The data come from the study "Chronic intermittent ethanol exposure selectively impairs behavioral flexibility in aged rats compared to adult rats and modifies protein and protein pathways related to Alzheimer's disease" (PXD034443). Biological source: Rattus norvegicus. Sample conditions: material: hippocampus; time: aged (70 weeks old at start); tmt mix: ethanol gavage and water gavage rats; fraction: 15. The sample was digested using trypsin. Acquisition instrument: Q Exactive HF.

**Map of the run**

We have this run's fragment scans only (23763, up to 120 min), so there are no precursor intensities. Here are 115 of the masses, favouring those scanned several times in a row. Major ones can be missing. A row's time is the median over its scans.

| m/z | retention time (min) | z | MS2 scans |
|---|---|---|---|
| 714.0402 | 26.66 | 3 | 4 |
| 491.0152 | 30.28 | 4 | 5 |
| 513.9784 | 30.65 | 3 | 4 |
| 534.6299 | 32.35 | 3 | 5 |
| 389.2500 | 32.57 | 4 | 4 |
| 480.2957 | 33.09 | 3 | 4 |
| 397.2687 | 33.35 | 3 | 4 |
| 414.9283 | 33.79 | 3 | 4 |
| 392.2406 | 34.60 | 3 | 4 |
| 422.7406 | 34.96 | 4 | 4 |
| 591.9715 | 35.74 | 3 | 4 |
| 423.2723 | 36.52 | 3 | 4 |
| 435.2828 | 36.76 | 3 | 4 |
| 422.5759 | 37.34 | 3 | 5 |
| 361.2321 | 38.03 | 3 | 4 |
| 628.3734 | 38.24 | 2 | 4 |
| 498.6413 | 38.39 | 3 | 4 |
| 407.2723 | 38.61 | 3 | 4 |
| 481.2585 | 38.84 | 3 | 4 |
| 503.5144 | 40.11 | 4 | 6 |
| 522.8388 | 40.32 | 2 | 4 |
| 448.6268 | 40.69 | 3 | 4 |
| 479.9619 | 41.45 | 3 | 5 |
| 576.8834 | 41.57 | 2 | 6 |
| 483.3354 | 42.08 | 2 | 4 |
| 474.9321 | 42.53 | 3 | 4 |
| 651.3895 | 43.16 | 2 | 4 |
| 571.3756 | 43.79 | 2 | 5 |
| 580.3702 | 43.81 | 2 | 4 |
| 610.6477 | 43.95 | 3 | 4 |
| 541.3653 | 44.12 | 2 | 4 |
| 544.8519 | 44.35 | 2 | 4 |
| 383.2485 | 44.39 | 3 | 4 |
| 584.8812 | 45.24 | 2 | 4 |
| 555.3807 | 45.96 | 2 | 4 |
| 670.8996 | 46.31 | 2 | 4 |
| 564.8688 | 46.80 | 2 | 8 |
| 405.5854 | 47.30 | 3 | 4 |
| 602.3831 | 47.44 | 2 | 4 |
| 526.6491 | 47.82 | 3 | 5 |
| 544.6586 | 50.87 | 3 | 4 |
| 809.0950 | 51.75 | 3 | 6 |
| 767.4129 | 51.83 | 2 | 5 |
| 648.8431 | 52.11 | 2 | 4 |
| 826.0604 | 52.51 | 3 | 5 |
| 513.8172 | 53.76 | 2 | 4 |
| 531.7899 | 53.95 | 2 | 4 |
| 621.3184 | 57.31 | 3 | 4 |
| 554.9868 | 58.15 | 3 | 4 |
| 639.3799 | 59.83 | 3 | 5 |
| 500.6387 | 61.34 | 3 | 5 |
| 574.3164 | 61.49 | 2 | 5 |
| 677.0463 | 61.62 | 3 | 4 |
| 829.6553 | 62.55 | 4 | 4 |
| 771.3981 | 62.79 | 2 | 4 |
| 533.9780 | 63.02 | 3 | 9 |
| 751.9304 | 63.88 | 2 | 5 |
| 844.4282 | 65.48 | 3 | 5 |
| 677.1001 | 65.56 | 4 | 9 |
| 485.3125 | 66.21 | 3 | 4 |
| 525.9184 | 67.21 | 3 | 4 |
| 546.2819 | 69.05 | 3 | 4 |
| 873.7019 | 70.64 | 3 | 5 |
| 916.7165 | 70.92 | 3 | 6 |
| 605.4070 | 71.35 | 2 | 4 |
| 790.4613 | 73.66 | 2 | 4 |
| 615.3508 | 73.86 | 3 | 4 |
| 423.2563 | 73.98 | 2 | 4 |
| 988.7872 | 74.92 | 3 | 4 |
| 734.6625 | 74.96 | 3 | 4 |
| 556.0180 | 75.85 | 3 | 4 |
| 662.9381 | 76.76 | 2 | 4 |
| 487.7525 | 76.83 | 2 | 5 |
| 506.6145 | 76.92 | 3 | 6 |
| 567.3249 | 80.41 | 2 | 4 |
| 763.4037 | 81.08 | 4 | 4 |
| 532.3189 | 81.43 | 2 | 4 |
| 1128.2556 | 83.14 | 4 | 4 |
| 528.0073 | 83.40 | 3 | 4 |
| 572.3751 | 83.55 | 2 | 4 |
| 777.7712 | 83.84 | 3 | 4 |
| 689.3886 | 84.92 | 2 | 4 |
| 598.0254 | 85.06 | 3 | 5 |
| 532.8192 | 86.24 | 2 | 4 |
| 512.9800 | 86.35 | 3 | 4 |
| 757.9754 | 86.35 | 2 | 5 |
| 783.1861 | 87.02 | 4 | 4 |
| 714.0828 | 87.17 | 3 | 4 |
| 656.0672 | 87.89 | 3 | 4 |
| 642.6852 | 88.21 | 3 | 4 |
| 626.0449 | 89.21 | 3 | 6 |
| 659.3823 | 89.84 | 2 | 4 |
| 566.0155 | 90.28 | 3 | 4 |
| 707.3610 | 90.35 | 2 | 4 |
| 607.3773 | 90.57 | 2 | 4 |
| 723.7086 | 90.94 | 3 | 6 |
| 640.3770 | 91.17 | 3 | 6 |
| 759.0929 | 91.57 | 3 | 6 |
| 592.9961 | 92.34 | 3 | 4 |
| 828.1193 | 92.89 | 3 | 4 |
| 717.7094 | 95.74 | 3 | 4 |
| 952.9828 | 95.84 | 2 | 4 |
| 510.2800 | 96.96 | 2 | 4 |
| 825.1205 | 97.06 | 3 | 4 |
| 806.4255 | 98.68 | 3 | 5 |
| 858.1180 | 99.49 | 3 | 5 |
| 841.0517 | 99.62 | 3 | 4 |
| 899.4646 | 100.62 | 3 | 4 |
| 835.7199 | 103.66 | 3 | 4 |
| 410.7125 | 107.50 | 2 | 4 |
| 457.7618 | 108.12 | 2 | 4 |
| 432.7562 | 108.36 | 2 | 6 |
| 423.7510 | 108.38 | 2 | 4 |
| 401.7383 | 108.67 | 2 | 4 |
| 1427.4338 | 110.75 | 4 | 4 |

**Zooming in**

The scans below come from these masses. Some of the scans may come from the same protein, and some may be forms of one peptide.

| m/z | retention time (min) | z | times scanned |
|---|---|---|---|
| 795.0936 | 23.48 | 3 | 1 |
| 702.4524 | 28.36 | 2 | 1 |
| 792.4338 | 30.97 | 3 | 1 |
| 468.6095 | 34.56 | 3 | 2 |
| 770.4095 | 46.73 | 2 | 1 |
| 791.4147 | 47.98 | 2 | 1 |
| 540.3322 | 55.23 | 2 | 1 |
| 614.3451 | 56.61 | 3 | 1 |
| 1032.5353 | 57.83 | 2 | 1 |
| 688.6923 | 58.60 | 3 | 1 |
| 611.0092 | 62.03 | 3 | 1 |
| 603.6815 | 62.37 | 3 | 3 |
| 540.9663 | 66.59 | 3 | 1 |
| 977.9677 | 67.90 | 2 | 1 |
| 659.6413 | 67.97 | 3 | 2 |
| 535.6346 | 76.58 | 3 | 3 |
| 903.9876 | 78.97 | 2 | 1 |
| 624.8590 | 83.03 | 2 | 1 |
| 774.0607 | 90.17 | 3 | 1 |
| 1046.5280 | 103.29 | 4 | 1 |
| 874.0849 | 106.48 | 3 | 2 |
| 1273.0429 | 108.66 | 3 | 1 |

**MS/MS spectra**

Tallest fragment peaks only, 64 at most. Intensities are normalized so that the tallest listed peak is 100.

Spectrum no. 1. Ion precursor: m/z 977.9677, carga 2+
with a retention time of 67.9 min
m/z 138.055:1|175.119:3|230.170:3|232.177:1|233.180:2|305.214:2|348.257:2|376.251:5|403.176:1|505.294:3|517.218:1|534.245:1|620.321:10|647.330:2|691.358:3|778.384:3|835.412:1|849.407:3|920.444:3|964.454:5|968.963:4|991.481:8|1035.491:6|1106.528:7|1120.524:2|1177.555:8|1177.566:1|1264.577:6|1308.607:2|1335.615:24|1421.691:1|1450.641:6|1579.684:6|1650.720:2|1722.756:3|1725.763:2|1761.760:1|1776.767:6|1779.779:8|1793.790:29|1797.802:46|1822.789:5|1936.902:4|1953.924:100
Peptide call: [TMTpro]-AEDASGEAAAMLNNMR (0.99)
Source protein: Solute carrier family 12 member 5 (Slc12a5, Q63633)
Labelled peaks: y1 (175.119) | whole tag (305.214) | a1 (348.257) | b1 (376.251) | y3-17 (403.176) | b2 (505.294) | y4-17 (517.218) | y4 (534.245) | b3 (620.321) | y5 (647.330) | b4 (691.358) | b5 (778.384) | b6 (835.412) | y7 (849.407) | y8 (920.444) | b7 (964.454) | prec-18^2 (968.963) | y9 (991.481) | b8 (1035.491) | b9 (1106.528) | y10 (1120.524) | y11 (1177.555) | b10 (1177.566) | y12 (1264.577) | b11 (1308.607) | y13 (1335.615) | b12 (1421.691) | y14 (1450.641) | y15 (1579.684)

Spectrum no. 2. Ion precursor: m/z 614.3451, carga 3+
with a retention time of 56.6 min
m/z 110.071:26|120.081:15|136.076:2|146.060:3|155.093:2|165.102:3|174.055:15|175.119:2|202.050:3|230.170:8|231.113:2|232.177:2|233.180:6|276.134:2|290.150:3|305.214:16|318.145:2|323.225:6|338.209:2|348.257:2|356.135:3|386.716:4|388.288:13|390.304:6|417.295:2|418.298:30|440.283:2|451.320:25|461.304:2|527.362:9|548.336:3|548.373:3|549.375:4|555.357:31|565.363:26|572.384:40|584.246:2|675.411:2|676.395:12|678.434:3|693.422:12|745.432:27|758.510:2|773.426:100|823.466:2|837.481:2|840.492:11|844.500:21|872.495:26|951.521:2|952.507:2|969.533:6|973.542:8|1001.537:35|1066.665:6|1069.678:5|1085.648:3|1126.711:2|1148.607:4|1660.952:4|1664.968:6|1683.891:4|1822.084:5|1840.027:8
Peptide call: [TMTpro]-LHW[Dioxidation]VEFQNK[TMTpro] (0.90)
Source protein: V-type proton ATPase 116 kDa subunit a 1 (Atp6v0a1, P25286)
Labelled peaks: immonium H (110.071) | immonium F (120.081) | internal-FQ (276.134) | internal-W[Dioxidation]V-28 (290.150) | whole tag (305.214) | internal-W[Dioxidation]V (318.145) | internal-HW[Dioxidation] (356.135) | a1 (390.304) | b1 (418.298) | y1 (451.320) | a2 (527.362) | y2-17 (548.336) | b2 (555.357) | y2 (565.363) | internal-HW[Dioxidation]VE (584.246) | y3-18 (675.411) | y3-17 (676.395) | y3 (693.422) | a3 (745.432) | b3 (773.426) | y4-17 (823.466) | y4 (840.492) | a4 (844.500) | b4 (872.495) | y5-18 (951.521) | y5-17 (952.507) | y5 (969.533) | a5 (973.542) | b5 (1001.537) | b6 (1148.607)

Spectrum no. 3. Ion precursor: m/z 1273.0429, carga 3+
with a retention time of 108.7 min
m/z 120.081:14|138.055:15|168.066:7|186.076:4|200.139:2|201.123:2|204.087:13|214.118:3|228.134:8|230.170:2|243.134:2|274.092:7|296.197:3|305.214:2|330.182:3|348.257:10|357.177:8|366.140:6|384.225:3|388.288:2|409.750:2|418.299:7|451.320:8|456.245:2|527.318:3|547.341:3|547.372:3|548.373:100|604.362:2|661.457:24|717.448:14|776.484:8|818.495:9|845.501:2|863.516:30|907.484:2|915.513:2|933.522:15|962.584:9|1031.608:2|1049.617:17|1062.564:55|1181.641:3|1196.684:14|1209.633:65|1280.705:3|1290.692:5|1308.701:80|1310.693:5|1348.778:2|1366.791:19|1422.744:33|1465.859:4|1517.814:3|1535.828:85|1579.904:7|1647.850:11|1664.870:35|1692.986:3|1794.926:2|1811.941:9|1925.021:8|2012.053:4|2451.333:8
Peptide call: [TMTpro]-IEGLTDEFVNLEFLSLINVGLFSVSDLPK[TMTpro] (0.99)
Source protein: Acidic leucine-rich nuclear phosphoprotein 32 family member B (Anp32b, Q9EST6)
Labelled peaks: immonium F (120.081) | internal-NL-28 (200.139) | internal-LS (201.123) | internal-VN (214.118) | internal-NL (228.134) | internal-LE (243.134) | whole tag (305.214) | internal-NLE (357.177) | internal-INVG (384.225) | b1 (418.299) | y1 (451.320) | internal-VNLE (456.245) | b2 (547.341) | y2 (548.373) | b3 (604.362) | y3 (661.457) | b4 (717.448) | y4 (776.484) | b5 (818.495) | y5-18 (845.501) | y5 (863.516) | b6-18 (915.513) | b6 (933.522) | y6 (962.584) | y7-18 (1031.608) | y7 (1049.617) | b7 (1062.564) | a8 (1181.641) | y8 (1196.684) | b8 (1209.633) | a9 (1280.705) | b9-18 (1290.692) | b9 (1308.701) | y10-18 (1348.778) | y10 (1366.791) | b10 (1422.744) | y11 (1465.859) | b11-18 (1517.814) | b11 (1535.828) | y12 (1579.904) | b12-17 (1647.850) | b12 (1664.870) | y13 (1692.986) | b13-17 (1794.926) | b13 (1811.941) | b14 (1925.021) | b15 (2012.053) | b19 (2451.333)

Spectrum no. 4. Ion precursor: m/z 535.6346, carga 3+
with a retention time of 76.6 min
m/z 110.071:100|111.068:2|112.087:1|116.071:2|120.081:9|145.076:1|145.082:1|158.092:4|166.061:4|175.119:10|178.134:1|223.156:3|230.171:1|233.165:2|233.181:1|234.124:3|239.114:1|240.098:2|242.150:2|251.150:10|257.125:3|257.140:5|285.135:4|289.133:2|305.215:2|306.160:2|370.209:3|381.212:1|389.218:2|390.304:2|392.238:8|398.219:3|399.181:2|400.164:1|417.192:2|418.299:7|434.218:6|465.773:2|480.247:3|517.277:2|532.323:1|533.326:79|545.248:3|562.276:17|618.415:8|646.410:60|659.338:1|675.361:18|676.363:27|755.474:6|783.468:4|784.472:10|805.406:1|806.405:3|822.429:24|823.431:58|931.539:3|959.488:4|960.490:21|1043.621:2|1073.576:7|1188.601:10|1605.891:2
Peptide call: [TMTpro]-IDLHFLQQMR (0.99)
Source protein: Deaminated glutathione amidase (Nit1, Q7TQ94)
Labelled peaks: immonium H (110.071) | immonium R-17 (112.087) | immonium F (120.081) | y1-17 (158.092) | y1 (175.119) | internal-LH-28 (223.156) | internal-LQ (242.150) | internal-LH (251.150) | internal-QQ (257.125) | internal-HF-28 (257.140) | internal-HF (285.135) | y2-17 (289.133) | whole tag (305.215) | y2 (306.160) | internal-LQQ (370.209) | internal-FLQ (389.218) | a1 (390.304) | b4^2 (392.238) | internal-LHF (398.219) | y3-17 (417.192) | b1 (418.299) | y3 (434.218) | b5^2 (465.773) | y7^2 (480.247) | internal-FLQQ (517.277) | b2 (533.326) | y4-17 (545.248) | y4 (562.276) | a3 (618.415) | b3 (646.410) | y5 (675.361) | a4 (755.474) | b4 (783.468) | y6-17 (805.406) | y6 (822.429) | y7 (959.488) | b6 (1043.621)

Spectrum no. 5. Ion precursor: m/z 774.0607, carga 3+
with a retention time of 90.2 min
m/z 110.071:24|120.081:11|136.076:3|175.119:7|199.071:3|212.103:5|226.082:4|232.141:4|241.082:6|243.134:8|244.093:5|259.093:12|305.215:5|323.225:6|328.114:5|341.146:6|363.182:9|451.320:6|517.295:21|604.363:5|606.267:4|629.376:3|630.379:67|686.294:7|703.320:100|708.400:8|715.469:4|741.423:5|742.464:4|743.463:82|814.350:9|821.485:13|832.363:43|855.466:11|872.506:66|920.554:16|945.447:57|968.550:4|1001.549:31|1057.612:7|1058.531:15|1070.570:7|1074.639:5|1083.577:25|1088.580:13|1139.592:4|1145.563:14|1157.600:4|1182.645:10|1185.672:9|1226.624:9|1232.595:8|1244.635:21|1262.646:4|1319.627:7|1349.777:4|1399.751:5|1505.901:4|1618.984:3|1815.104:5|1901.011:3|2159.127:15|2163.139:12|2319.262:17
Peptide call: [TMTpro]-PDLLEESSSLLEPNEMGR (0.99)
Source protein: V-type proton ATPase 116 kDa subunit a 1 (Atp6v0a1, P25286)
Labelled peaks: y1 (175.119) | internal-PN (212.103) | internal-NE-18 (226.082) | y2 (232.141) | internal-EE-18 (241.082) | internal-LE (243.134) | internal-NE (244.093) | internal-EE (259.093) | whole tag (305.215) | internal-EPN (341.146) | y3 (363.182) | b2 (517.295) | y5 (606.267) | b3 (630.379) | y6-17 (686.294) | y6 (703.320) | a4 (715.469) | b4 (743.463) | y7-18 (814.350) | y7 (832.363) | b5 (872.506) | y8 (945.447) | b6 (1001.549) | y9 (1058.531) | b7-18 (1070.570) | b7 (1088.580) | y10 (1145.563) | b8-18 (1157.600) | y11 (1232.595) | b9-18 (1244.635) | b9 (1262.646) | y12 (1319.627)

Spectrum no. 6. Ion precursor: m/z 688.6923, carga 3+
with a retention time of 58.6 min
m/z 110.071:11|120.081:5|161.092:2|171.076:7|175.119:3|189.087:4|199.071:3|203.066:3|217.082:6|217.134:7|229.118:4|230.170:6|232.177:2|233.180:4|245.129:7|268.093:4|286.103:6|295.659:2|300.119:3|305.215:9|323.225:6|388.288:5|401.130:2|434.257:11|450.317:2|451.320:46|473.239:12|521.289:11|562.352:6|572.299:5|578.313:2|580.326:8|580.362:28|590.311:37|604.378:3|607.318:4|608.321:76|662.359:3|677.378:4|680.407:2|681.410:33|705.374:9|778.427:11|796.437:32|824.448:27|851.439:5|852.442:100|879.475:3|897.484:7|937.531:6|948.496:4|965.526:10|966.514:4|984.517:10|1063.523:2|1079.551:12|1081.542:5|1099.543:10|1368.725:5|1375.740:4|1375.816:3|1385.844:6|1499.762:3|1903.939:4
Peptide call: [TMTpro]-ESSPFIN[Deamidated]STDTEK[TMTpro] (0.99)
Source protein: Solute carrier family 12 member 5 (Slc12a5, Q63633)
Labelled peaks: immonium F (120.081) | internal-ST-28 (161.092) | internal-ST-18 (171.076) | internal-ST (189.087) | internal-TD-18 (199.071) | internal-N[Deamidated]S (203.066) | internal-TD (217.082) | internal-PF-28 (217.134) | internal-IN[Deamidated] (229.118) | internal-PF (245.129) | whole tag (305.215) | b1 (434.257) | y1 (451.320) | internal-PFIN[Deamidated] (473.239) | b2 (521.289) | y2-18 (562.352) | a3 (580.326) | y2 (580.362) | b3-18 (590.311) | b3 (608.321) | a4 (677.378) | y3 (681.410) | b4 (705.374) | y4-18 (778.427) | y4 (796.437) | a5 (824.448) | b5 (852.442) | y5-18 (879.475) | y5 (897.484) | a6 (937.531) | b6 (965.526) | y6-18 (966.514) | y6 (984.517) | b7-17 (1063.523) | y7-18 (1081.542) | y7 (1099.543)

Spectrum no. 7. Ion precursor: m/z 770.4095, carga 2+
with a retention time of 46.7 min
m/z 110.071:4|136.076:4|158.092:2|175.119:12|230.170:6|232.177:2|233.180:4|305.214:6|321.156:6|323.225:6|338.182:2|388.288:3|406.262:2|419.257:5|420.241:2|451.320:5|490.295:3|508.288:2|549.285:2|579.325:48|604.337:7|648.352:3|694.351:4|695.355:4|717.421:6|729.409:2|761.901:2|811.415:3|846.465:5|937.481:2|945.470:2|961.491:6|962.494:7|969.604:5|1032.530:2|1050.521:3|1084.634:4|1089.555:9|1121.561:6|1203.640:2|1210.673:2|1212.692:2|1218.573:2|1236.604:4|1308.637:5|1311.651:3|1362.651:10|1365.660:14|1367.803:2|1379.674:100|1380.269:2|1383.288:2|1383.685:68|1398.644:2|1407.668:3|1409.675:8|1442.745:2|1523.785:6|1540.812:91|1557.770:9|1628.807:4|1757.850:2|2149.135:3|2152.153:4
Peptide call: [TMTpro]-NANIEDAGIYR (0.99)
Source protein: Neural cell adhesion molecule 2 (Ncam2, Q6RKB3)
Labelled peaks: immonium Y (136.076) | y1-17 (158.092) | y1 (175.119) | whole tag (305.214) | y2-17 (321.156) | y2 (338.182) | b1 (419.257) | b2 (490.295) | y4 (508.288) | y5 (579.325) | b3 (604.337) | y6 (694.351) | b4 (717.421) | prec-17^2 (761.901) | b5 (846.465) | b6 (961.491) | b6+i (962.494) | b7 (1032.530) | y9 (1050.521) | b8 (1089.555) | y10 (1121.561)

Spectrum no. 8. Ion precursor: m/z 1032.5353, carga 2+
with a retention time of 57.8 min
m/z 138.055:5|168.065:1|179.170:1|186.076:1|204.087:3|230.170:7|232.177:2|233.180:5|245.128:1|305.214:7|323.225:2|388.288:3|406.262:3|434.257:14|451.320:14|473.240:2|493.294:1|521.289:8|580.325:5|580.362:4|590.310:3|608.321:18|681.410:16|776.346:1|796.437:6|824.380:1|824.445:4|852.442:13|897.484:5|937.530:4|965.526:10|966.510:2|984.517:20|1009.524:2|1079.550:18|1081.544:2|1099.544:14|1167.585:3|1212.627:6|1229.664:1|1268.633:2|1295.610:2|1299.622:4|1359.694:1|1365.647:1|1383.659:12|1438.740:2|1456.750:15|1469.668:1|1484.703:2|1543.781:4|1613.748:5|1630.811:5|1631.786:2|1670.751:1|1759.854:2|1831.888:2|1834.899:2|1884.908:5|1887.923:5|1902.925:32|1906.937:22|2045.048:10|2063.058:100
The same neutral mass as scan 6, in a different charge state. The peaks in common include scan 6's b6, y1, y2, y3, y4, y5, y6 and y7.
Peptide call: [TMTpro]-ESSPFIN[Deamidated]STDTEK[TMTpro] (0.99)
Source protein: Solute carrier family 12 member 5 (Slc12a5, Q63633)
Labelled peaks: internal-PF (245.128) | whole tag (305.214) | a1 (406.262) | b1 (434.257) | y1 (451.320) | internal-PFIN[Deamidated] (473.240) | a2 (493.294) | b2 (521.289) | a3 (580.325) | y2 (580.362) | b3-18 (590.310) | b3 (608.321) | y3 (681.410) | y4 (796.437) | a5 (824.445) | b5 (852.442) | y5 (897.484) | a6 (937.530) | b6 (965.526) | y6-18 (966.510) | y6 (984.517) | y7 (1099.544) | b8 (1167.585) | y8 (1212.627) | b9 (1268.633) | y9 (1359.694) | b10-18 (1365.647) | b10 (1383.659) | y10-18 (1438.740) | y10 (1456.750) | b11 (1484.703) | y11 (1543.781) | b12 (1613.748) | y12 (1630.811)

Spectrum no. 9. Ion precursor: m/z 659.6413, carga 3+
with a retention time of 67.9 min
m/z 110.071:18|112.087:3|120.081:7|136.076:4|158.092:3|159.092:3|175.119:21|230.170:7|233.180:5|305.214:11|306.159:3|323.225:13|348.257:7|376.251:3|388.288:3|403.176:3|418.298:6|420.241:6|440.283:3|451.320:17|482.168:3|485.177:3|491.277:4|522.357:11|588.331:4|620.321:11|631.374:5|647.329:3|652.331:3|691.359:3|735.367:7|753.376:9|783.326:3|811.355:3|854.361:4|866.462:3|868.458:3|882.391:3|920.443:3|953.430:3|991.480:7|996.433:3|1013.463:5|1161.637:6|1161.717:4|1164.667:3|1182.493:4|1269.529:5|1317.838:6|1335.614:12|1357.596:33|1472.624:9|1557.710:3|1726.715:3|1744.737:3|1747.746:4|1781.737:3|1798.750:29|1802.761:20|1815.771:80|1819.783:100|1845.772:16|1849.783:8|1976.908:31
Compared with scan 1, this peptide measures about 21.98 Da heavier. Shared peaks include scan 1's b1, b3, b4, y1, y5, y8 and y9. Shifted by that mass: that scan's y13 to 1357.596, y14 to 1472.624.
Peptide call: [TMTpro]-AEDASGEAAAMLNNMR plus a sodium ion in place of a proton (+21.982 Da), site not determined (0.90)
Source protein: Solute carrier family 12 member 5 (Slc12a5, Q63633)
Labelled peaks: immonium R-17 (112.087) | y1-17 (158.092) | y1 (175.119) | whole tag (305.214) | y2 (306.159) | a1 (348.257) | b1 (376.251) | y3-17 (403.176) | b3 (620.321) | y5 (647.329) | b4 (691.359) | y8 (920.443) | y9 (991.480) | y11-17 (1182.493) | y12-17 (1269.529) | y13 (1357.596) | y14 (1472.624) | b13 (1557.710) | prec (1976.908)

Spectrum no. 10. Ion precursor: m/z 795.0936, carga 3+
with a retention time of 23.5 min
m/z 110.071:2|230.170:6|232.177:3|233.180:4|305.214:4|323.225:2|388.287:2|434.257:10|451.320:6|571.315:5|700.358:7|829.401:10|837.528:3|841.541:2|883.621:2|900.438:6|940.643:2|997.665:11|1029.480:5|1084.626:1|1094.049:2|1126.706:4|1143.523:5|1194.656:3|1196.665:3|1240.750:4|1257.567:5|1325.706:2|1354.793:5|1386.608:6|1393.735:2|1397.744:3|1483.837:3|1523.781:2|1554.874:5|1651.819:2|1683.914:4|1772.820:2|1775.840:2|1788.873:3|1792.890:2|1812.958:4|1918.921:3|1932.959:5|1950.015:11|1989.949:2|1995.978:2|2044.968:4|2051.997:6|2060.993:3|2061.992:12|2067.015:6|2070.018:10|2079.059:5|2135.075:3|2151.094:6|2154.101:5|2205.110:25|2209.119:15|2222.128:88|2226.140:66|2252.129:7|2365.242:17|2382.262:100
Peptide call: [TMTpro]-EHEEAENNEGGK[TMTpro]K[TMTpro] (0.99)
Source protein: Solute carrier family 12 member 5 (Slc12a5, Q63633)
Labelled peaks: immonium H (110.071) | whole tag (305.214) | b1 (434.257) | y1 (451.320) | b2 (571.315) | b3 (700.358) | b4 (829.401) | y2 (883.621) | b5 (900.438) | y3 (940.643) | y4 (997.665) | b6 (1029.480) | y5 (1126.706) | b7 (1143.523) | y6 (1240.750) | b8 (1257.567) | y7 (1354.793) | b9 (1386.608) | y8 (1483.837) | y9 (1554.874) | y10 (1683.914) | y11 (1812.958) | b12 (1932.959) | y12 (1950.015)

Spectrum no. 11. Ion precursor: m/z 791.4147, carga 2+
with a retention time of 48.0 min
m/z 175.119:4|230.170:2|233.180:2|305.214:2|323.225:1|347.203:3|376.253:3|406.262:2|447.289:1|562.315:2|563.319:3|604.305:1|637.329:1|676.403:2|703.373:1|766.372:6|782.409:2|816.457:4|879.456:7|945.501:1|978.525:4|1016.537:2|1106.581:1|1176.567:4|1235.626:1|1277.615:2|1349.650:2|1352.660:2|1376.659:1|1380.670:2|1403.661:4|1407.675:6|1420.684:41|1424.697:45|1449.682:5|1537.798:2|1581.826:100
Peptide call: [TMTpro]-TC[Carbamidomethyl]AELVQEATR (0.99)
Source protein: Deaminated glutathione amidase (Nit1, Q7TQ94)
Labelled peaks: y1 (175.119) | whole tag (305.214) | y3 (347.203) | b1 (406.262) | y5 (604.305) | b3 (637.329) | y6 (703.373) | b4 (766.372) | prec-18^2 (782.409) | y7 (816.457) | b5 (879.456) | y8 (945.501) | b6 (978.525) | y9 (1016.537) | b7 (1106.581) | y10 (1176.567) | b8 (1235.626) | prec (1581.826)

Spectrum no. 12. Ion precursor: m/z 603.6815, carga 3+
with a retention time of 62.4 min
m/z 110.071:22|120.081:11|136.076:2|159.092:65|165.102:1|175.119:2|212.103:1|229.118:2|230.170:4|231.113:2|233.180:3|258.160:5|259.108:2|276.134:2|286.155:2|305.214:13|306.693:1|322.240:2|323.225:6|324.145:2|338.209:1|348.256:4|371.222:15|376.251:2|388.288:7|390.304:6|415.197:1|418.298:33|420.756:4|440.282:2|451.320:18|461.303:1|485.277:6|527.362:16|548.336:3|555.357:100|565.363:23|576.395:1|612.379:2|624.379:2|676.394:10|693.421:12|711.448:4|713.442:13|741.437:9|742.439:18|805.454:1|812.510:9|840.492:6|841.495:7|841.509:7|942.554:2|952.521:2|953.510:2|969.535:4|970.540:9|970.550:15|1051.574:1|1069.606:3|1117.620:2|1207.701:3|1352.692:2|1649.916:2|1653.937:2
Relative to scan 2, this peptide measures about 31.99 Da lighter. The peaks in common include that scan's b1, b2, y1, y2 and y3. Moved by the same mass: that scan's b3 to 741.437.
Peptide call: [TMTpro]-LHWVEFQNK[TMTpro] (0.99)
Source protein: V-type proton ATPase 116 kDa subunit a 1 (Atp6v0a1, P25286)
Labelled peaks: immonium H (110.071) | immonium F (120.081) | immonium W (159.092) | internal-VE (229.118) | internal-WV-28 (258.160) | internal-FQ (276.134) | internal-WV (286.155) | whole tag (305.214) | internal-HW (324.145) | b3^2 (371.222) | a1 (390.304) | internal-WVE (415.197) | b1 (418.298) | b4^2 (420.756) | y1 (451.320) | b5^2 (485.277) | a2 (527.362) | y2-17 (548.336) | b2 (555.357) | y2 (565.363) | y3-17 (676.394) | y3 (693.421) | a3 (713.442) | b3 (741.437) | y6-17 (1051.574)

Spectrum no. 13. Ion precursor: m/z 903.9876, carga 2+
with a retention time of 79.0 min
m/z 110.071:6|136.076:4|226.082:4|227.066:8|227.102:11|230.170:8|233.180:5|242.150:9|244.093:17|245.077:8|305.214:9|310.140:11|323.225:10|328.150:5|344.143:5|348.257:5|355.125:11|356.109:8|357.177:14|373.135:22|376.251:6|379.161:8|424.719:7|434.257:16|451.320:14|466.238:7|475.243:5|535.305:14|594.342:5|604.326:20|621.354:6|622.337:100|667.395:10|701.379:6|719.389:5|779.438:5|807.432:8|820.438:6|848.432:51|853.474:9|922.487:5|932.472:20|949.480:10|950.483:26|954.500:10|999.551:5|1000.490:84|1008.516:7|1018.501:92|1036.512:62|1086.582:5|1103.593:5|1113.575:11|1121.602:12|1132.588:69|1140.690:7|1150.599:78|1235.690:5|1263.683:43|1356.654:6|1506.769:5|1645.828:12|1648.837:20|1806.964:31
Peptide call: [TMTpro]-ATGSWFWTDK[TMTpro] (0.90)
Source protein: G-protein coupled receptor-associated sorting protein 1 (Gprasp1, Q920R4)
Labelled peaks: whole tag (305.214) | a1 (348.257) | b1 (376.251) | y1 (451.320) | b4 (621.354) | y3 (667.395) | a5 (779.438) | b5 (807.432) | y4 (853.474) | b6 (954.500) | b9 (1356.654) | prec (1806.964)

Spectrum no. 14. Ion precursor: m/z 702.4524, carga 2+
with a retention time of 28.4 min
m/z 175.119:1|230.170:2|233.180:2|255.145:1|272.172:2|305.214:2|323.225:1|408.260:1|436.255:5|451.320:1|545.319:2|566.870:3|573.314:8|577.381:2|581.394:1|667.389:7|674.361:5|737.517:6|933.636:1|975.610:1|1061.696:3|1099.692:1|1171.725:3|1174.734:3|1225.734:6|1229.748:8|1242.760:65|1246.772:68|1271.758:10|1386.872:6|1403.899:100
Peptide call: [TMTpro]-K[TMTpro]PVQAPR (0.90)
Source protein: Solute carrier family 12 member 5 (Slc12a5, Q63633)
Labelled peaks: y1 (175.119) | y2-17 (255.145) | y2 (272.172) | whole tag (305.214) | b5^2 (566.870) | y6 (667.389) | b1 (737.517) | b3 (933.636) | b4 (1061.696) | prec (1403.899)

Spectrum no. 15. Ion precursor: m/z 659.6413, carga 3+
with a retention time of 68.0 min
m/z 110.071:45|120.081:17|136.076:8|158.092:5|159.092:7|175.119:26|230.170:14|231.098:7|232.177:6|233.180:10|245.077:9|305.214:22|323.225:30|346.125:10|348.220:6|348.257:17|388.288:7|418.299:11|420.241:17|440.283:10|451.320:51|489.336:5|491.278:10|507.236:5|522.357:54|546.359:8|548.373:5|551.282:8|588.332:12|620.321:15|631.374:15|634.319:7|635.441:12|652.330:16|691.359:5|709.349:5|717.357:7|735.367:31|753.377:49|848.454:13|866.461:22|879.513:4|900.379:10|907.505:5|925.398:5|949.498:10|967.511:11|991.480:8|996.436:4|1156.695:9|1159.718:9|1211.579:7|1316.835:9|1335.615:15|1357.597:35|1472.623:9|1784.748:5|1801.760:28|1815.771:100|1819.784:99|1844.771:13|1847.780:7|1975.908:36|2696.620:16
Peptide call: [TMTpro]-AEDASGEAAAMLNNMR with a sodium ion in place of a proton (+21.982 Da) (unlocalised) (0.40); none of these (0.60)
Source protein: Solute carrier family 12 member 5 (Slc12a5, Q63633), if the peptide is right
Labelled peaks: y1-17 (158.092) | y1 (175.119) | whole tag (305.214) | a1 (348.257) | b3 (620.321) | b4 (691.359) | y9 (991.480) | y13 (1357.597) | y14 (1472.623)

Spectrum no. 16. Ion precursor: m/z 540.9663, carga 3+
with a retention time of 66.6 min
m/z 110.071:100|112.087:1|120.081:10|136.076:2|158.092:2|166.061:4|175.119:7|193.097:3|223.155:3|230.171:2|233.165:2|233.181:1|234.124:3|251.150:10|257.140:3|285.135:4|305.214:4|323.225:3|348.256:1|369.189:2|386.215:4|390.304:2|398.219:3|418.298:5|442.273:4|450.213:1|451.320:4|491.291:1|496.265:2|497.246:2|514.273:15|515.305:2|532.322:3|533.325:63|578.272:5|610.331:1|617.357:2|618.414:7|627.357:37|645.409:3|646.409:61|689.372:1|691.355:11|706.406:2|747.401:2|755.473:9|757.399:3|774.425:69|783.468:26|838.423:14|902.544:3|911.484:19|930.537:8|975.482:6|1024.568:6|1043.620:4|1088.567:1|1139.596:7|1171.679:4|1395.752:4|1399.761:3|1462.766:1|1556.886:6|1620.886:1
Against scan 4, this peptide measures about 16.00 Da heavier. The peaks in common include that scan's b1, b2, b3, b4, b6 and y1. Moved by the same mass: scan 4's y3 to 450.213, y4 to 578.272, y5 to 691.355, y6 to 838.423, y7 to 975.482.
Peptide call: [TMTpro]-IDLHFLQQM[Oxidation]R (0.99)
Source protein: Deaminated glutathione amidase (Nit1, Q7TQ94)
Labelled peaks: immonium H (110.071) | immonium R-17 (112.087) | immonium F (120.081) | y1-17 (158.092) | y1 (175.119) | internal-LH-28 (223.155) | internal-LH (251.150) | internal-HF-28 (257.140) | internal-HF (285.135) | whole tag (305.214) | y3-64 (386.215) | a1 (390.304) | internal-LHF (398.219) | b1 (418.298) | y3 (450.213) | y4-64 (514.273) | b2 (533.325) | y4 (578.272) | a3 (618.414) | y5-64 (627.357) | b3 (646.409) | y5 (691.355) | a4 (755.473) | y6-64 (774.425) | b4 (783.468) | y6 (838.423) | a5 (902.544) | y7-64 (911.484) | b5 (930.537) | y7 (975.482) | y8-64 (1024.568) | b6 (1043.620) | y8 (1088.567) | y9-64 (1139.596) | b7 (1171.679) | prec (1620.886)

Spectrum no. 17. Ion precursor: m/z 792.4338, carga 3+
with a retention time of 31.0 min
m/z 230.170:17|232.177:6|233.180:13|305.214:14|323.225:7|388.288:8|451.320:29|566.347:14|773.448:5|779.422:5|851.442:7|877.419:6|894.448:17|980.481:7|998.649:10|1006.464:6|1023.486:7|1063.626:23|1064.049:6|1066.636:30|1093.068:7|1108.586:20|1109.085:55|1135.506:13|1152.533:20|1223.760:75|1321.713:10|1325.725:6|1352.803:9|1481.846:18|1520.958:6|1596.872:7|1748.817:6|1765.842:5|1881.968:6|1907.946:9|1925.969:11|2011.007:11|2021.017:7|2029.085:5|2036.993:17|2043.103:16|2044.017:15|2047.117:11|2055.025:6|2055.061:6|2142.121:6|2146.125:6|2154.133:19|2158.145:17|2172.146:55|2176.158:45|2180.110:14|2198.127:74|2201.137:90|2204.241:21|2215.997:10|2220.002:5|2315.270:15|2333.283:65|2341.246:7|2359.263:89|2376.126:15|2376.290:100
Peptide call: unknown

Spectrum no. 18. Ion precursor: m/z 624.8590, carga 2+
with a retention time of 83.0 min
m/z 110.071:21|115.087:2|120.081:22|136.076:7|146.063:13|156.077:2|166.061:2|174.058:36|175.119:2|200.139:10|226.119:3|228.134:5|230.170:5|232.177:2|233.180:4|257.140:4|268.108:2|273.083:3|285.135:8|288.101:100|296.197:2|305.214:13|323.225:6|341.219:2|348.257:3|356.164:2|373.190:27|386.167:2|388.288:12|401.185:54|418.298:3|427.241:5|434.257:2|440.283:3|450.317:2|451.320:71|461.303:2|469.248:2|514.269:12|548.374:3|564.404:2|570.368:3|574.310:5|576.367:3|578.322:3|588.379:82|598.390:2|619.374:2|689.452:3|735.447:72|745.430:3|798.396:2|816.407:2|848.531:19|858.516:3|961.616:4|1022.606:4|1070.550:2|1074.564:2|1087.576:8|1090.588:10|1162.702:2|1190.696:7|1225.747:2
Peptide call: [Acetyl]-MNLIFHK[TMTpro] (0.99)
Source protein: Isoform 6 of Disks large-associated protein 1 (Dlgap1, P97836-8) (or a close relative)
Labelled peaks: immonium H (110.071) | immonium F (120.081) | a1 (146.063) | b1 (174.058) | internal-NL-28 (200.139) | internal-NL (228.134) | internal-FH-28 (257.140) | internal-FH (285.135) | b2 (288.101) | whole tag (305.214) | internal-NLI (341.219) | a3 (373.190) | b3 (401.185) | y1 (451.320) | b4 (514.269) | y2-18 (570.368) | y2 (588.379) | y3 (735.447) | b6 (798.396) | y4 (848.531) | y5 (961.616)

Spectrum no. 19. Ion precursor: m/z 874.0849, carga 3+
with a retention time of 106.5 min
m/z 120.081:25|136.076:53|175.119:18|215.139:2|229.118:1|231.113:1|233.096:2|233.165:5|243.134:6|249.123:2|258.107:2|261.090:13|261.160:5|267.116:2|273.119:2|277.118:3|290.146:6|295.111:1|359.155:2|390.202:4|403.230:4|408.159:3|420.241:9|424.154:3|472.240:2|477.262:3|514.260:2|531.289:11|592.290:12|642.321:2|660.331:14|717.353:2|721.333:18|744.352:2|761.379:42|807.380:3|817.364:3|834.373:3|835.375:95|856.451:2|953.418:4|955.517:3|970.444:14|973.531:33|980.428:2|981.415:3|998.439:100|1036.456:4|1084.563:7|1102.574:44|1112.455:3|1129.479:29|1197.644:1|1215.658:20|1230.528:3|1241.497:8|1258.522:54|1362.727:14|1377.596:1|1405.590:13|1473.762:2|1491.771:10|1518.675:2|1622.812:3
Peptide call: [TMTpro]-N[Deamidated]GDENYMEFLEVLTEQLDR (0.99)
Source protein: Solute carrier family 12 member 5 (Slc12a5, Q63633)
Labelled peaks: immonium F (120.081) | immonium Y (136.076) | y1 (175.119) | internal-LT (215.139) | internal-EV (229.118) | internal-ME-28 (233.096) | internal-FL-28 (233.165) | internal-LE (243.134) | internal-EF-28 (249.123) | internal-EQ (258.107) | internal-ME (261.090) | internal-FL (261.160) | internal-YM-28 (267.116) | y2-17 (273.119) | internal-EF (277.118) | y2 (290.146) | internal-YM (295.111) | internal-TEQ (359.155) | internal-EFL (390.202) | y3 (403.230) | internal-MEF (408.159) | b1 (420.241) | internal-YME (424.154) | internal-LTEQ (472.240) | b2 (477.262) | y4-17 (514.260) | y4 (531.289) | b3 (592.290) | y5-18 (642.321) | y5 (660.331) | b4 (721.333) | y6-17 (744.352) | y6 (761.379) | a5 (807.380) | b5-18 (817.364) | b5 (835.375) | y7-18 (856.451) | y8-18 (955.517) | a6 (970.444) | y8 (973.531) | b6-18 (980.428) | b6-17 (981.415) | b6 (998.439) | y9-18 (1084.563) | y9 (1102.574) | b7-17 (1112.455) | b7 (1129.479) | y10-18 (1197.644) | y10 (1215.658) | a8 (1230.528) | b8-17 (1241.497) | b8 (1258.522) | y11 (1362.727) | a9 (1377.596) | b9 (1405.590) | y12-18 (1473.762) | y12 (1491.771) | b10 (1518.675) | y13 (1622.812)

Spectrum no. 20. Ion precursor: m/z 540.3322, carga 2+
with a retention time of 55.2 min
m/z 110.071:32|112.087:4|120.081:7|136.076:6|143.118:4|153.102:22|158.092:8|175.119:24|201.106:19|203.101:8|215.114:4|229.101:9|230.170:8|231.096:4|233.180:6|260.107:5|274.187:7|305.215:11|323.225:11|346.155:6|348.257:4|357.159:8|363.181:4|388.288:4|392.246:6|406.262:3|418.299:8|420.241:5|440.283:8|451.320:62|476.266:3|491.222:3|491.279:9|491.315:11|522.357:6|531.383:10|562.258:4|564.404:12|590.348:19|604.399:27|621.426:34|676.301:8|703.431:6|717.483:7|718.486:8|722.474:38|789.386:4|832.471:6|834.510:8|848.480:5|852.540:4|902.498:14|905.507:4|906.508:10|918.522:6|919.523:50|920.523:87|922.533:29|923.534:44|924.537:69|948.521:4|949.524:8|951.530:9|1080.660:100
Peptide call: [TMTpro]-SVLIMGR (0.90)
Source protein: Glutamine--fructose-6-phosphate aminotransferase [isomerizing] 1 (Gfpt1, P82808)
Labelled peaks: immonium R-17 (112.087) | y1-17 (158.092) | y1 (175.119) | y2-17 (215.114) | whole tag (305.215) | y3-17 (346.155) | y3 (363.181) | b1 (392.246) | y4 (476.266) | b2 (491.315) | b3 (604.399) | b4 (717.483)

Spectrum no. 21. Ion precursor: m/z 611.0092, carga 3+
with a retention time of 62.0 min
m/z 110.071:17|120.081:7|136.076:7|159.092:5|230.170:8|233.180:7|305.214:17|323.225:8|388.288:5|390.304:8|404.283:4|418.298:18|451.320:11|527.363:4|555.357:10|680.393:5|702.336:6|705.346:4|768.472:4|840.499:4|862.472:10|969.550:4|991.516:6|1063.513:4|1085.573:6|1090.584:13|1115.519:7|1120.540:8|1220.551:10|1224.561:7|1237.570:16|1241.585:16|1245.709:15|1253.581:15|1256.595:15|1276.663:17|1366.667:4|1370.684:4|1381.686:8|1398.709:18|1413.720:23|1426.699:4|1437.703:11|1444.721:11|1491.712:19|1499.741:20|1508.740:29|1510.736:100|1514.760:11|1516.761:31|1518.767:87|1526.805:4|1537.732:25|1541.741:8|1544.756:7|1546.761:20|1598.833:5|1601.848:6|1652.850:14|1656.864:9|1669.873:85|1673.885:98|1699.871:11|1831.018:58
Peptide call: unknown

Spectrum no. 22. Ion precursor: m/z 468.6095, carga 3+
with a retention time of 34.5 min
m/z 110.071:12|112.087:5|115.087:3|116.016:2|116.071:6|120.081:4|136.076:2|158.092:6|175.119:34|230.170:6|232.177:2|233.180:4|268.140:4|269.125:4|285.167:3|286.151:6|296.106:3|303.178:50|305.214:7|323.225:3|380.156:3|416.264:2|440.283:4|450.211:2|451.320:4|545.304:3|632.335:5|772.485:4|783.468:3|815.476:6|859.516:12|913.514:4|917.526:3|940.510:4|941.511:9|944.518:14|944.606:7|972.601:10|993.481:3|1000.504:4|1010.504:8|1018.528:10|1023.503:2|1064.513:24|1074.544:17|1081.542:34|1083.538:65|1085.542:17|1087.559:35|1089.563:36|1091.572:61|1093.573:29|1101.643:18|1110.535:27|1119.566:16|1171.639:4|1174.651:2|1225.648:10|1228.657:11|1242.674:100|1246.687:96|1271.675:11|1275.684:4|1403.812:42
Peptide call: no peptide assigned

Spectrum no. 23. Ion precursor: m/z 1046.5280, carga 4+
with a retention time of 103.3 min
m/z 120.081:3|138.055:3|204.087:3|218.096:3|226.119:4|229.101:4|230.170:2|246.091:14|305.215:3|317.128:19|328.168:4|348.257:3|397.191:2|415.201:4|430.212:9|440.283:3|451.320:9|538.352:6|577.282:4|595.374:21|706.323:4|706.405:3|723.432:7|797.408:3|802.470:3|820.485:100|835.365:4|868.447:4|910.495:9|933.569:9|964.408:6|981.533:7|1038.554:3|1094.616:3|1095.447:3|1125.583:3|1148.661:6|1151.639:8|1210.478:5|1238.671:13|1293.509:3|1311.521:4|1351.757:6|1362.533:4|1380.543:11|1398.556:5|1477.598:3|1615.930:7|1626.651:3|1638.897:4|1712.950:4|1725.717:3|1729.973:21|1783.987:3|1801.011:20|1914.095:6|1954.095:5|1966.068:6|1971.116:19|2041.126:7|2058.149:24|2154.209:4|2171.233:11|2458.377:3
Peptide call: [TMTpro]-NMALFEEEMDTSPMVSSLLSGLANYTNLPQGSK[TMTpro] (0.90)
Source protein: Solute carrier family 12 member 5 (Slc12a5, Q63633)
Labelled peaks: immonium F (120.081) | whole tag (305.215) | internal-PMV (328.168) | internal-SPMV (415.201) | y1 (451.320) | y2 (538.352) | y3 (595.374) | y4-17 (706.405) | y4 (723.432) | y5-18 (802.470) | y5 (820.485) | y6 (933.569) | y8 (1148.661)

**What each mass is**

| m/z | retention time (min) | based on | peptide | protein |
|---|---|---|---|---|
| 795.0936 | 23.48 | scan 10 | [TMTpro]-EHEEAENNEGGK[TMTpro]K[TMTpro] | Slc12a5 |
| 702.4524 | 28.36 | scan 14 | [TMTpro]-K[TMTpro]PVQAPR | Slc12a5 |
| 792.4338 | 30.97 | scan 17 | unknown | - |
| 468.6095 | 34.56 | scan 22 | unknown | - |
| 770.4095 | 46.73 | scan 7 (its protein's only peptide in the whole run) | [TMTpro]-NANIEDAGIYR | Ncam2 (rests on one peptide) |
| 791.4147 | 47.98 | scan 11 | [TMTpro]-TC[Carbamidomethyl]AELVQEATR | Nit1 |
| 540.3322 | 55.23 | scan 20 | [TMTpro]-SVLIMGR | Gfpt1 |
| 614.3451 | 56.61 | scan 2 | [TMTpro]-LHW[Dioxidation]VEFQNK[TMTpro] | Atp6v0a1 |
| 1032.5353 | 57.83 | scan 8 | [TMTpro]-ESSPFIN[Deamidated]STDTEK[TMTpro] | Slc12a5 |
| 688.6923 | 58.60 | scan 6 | [TMTpro]-ESSPFIN[Deamidated]STDTEK[TMTpro] | Slc12a5 |
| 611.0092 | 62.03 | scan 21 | unknown | - |
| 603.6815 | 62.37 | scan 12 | [TMTpro]-LHWVEFQNK[TMTpro] | Atp6v0a1 |
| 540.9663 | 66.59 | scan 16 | [TMTpro]-IDLHFLQQM[Oxidation]R | Nit1 |
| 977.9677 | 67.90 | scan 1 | [TMTpro]-AEDASGEAAAMLNNMR | Slc12a5 |
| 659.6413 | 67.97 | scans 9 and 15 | [TMTpro]-AEDASGEAAAMLNNMR and a sodium ion in place of a proton (+21.982 Da), position not fixed by the fragments | Slc12a5 |
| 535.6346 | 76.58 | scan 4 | [TMTpro]-IDLHFLQQMR | Nit1 |
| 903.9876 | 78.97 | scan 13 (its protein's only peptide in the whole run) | [TMTpro]-ATGSWFWTDK[TMTpro] | Gprasp1 (rests on one peptide) |
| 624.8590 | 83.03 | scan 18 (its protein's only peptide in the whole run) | [Acetyl]-MNLIFHK[TMTpro] | Dlgap1 (or a close relative) (rests on one peptide) |
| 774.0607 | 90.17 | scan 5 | [TMTpro]-PDLLEESSSLLEPNEMGR | Atp6v0a1 |
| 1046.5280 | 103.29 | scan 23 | [TMTpro]-NMALFEEEMDTSPMVSSLLSGLANYTNLPQGSK[TMTpro] | Slc12a5 |
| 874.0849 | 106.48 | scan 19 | [TMTpro]-N[Deamidated]GDENYMEFLEVLTEQLDR | Slc12a5 |
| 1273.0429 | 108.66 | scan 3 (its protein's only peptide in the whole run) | [TMTpro]-IEGLTDEFVNLEFLSLINVGLFSVSDLPK[TMTpro] | Anp32b (rests on one peptide) |

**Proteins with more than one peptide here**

- Scans 1, 6, 8, 9, 10, 14, 19 and 23: 6 peptides of Solute carrier family 12 member 5 (Slc12a5, Q63633). These scans cover residues 47-59, 67-119, 239-254 and 1105-1123 of its 1139 residues. Scan 15 may belong here too.
- Scans 2, 5 and 12: 2 peptides of V-type proton ATPase 116 kDa subunit a 1 (Atp6v0a1, P25286). These scans cover residues 145-162 and 806-814 of its 838 residues.
- Scans 4, 11 and 16: 2 peptides of Deaminated glutathione amidase (Nit1, Q7TQ94). These scans cover residues 67-77 and 297-306 of its 327 residues.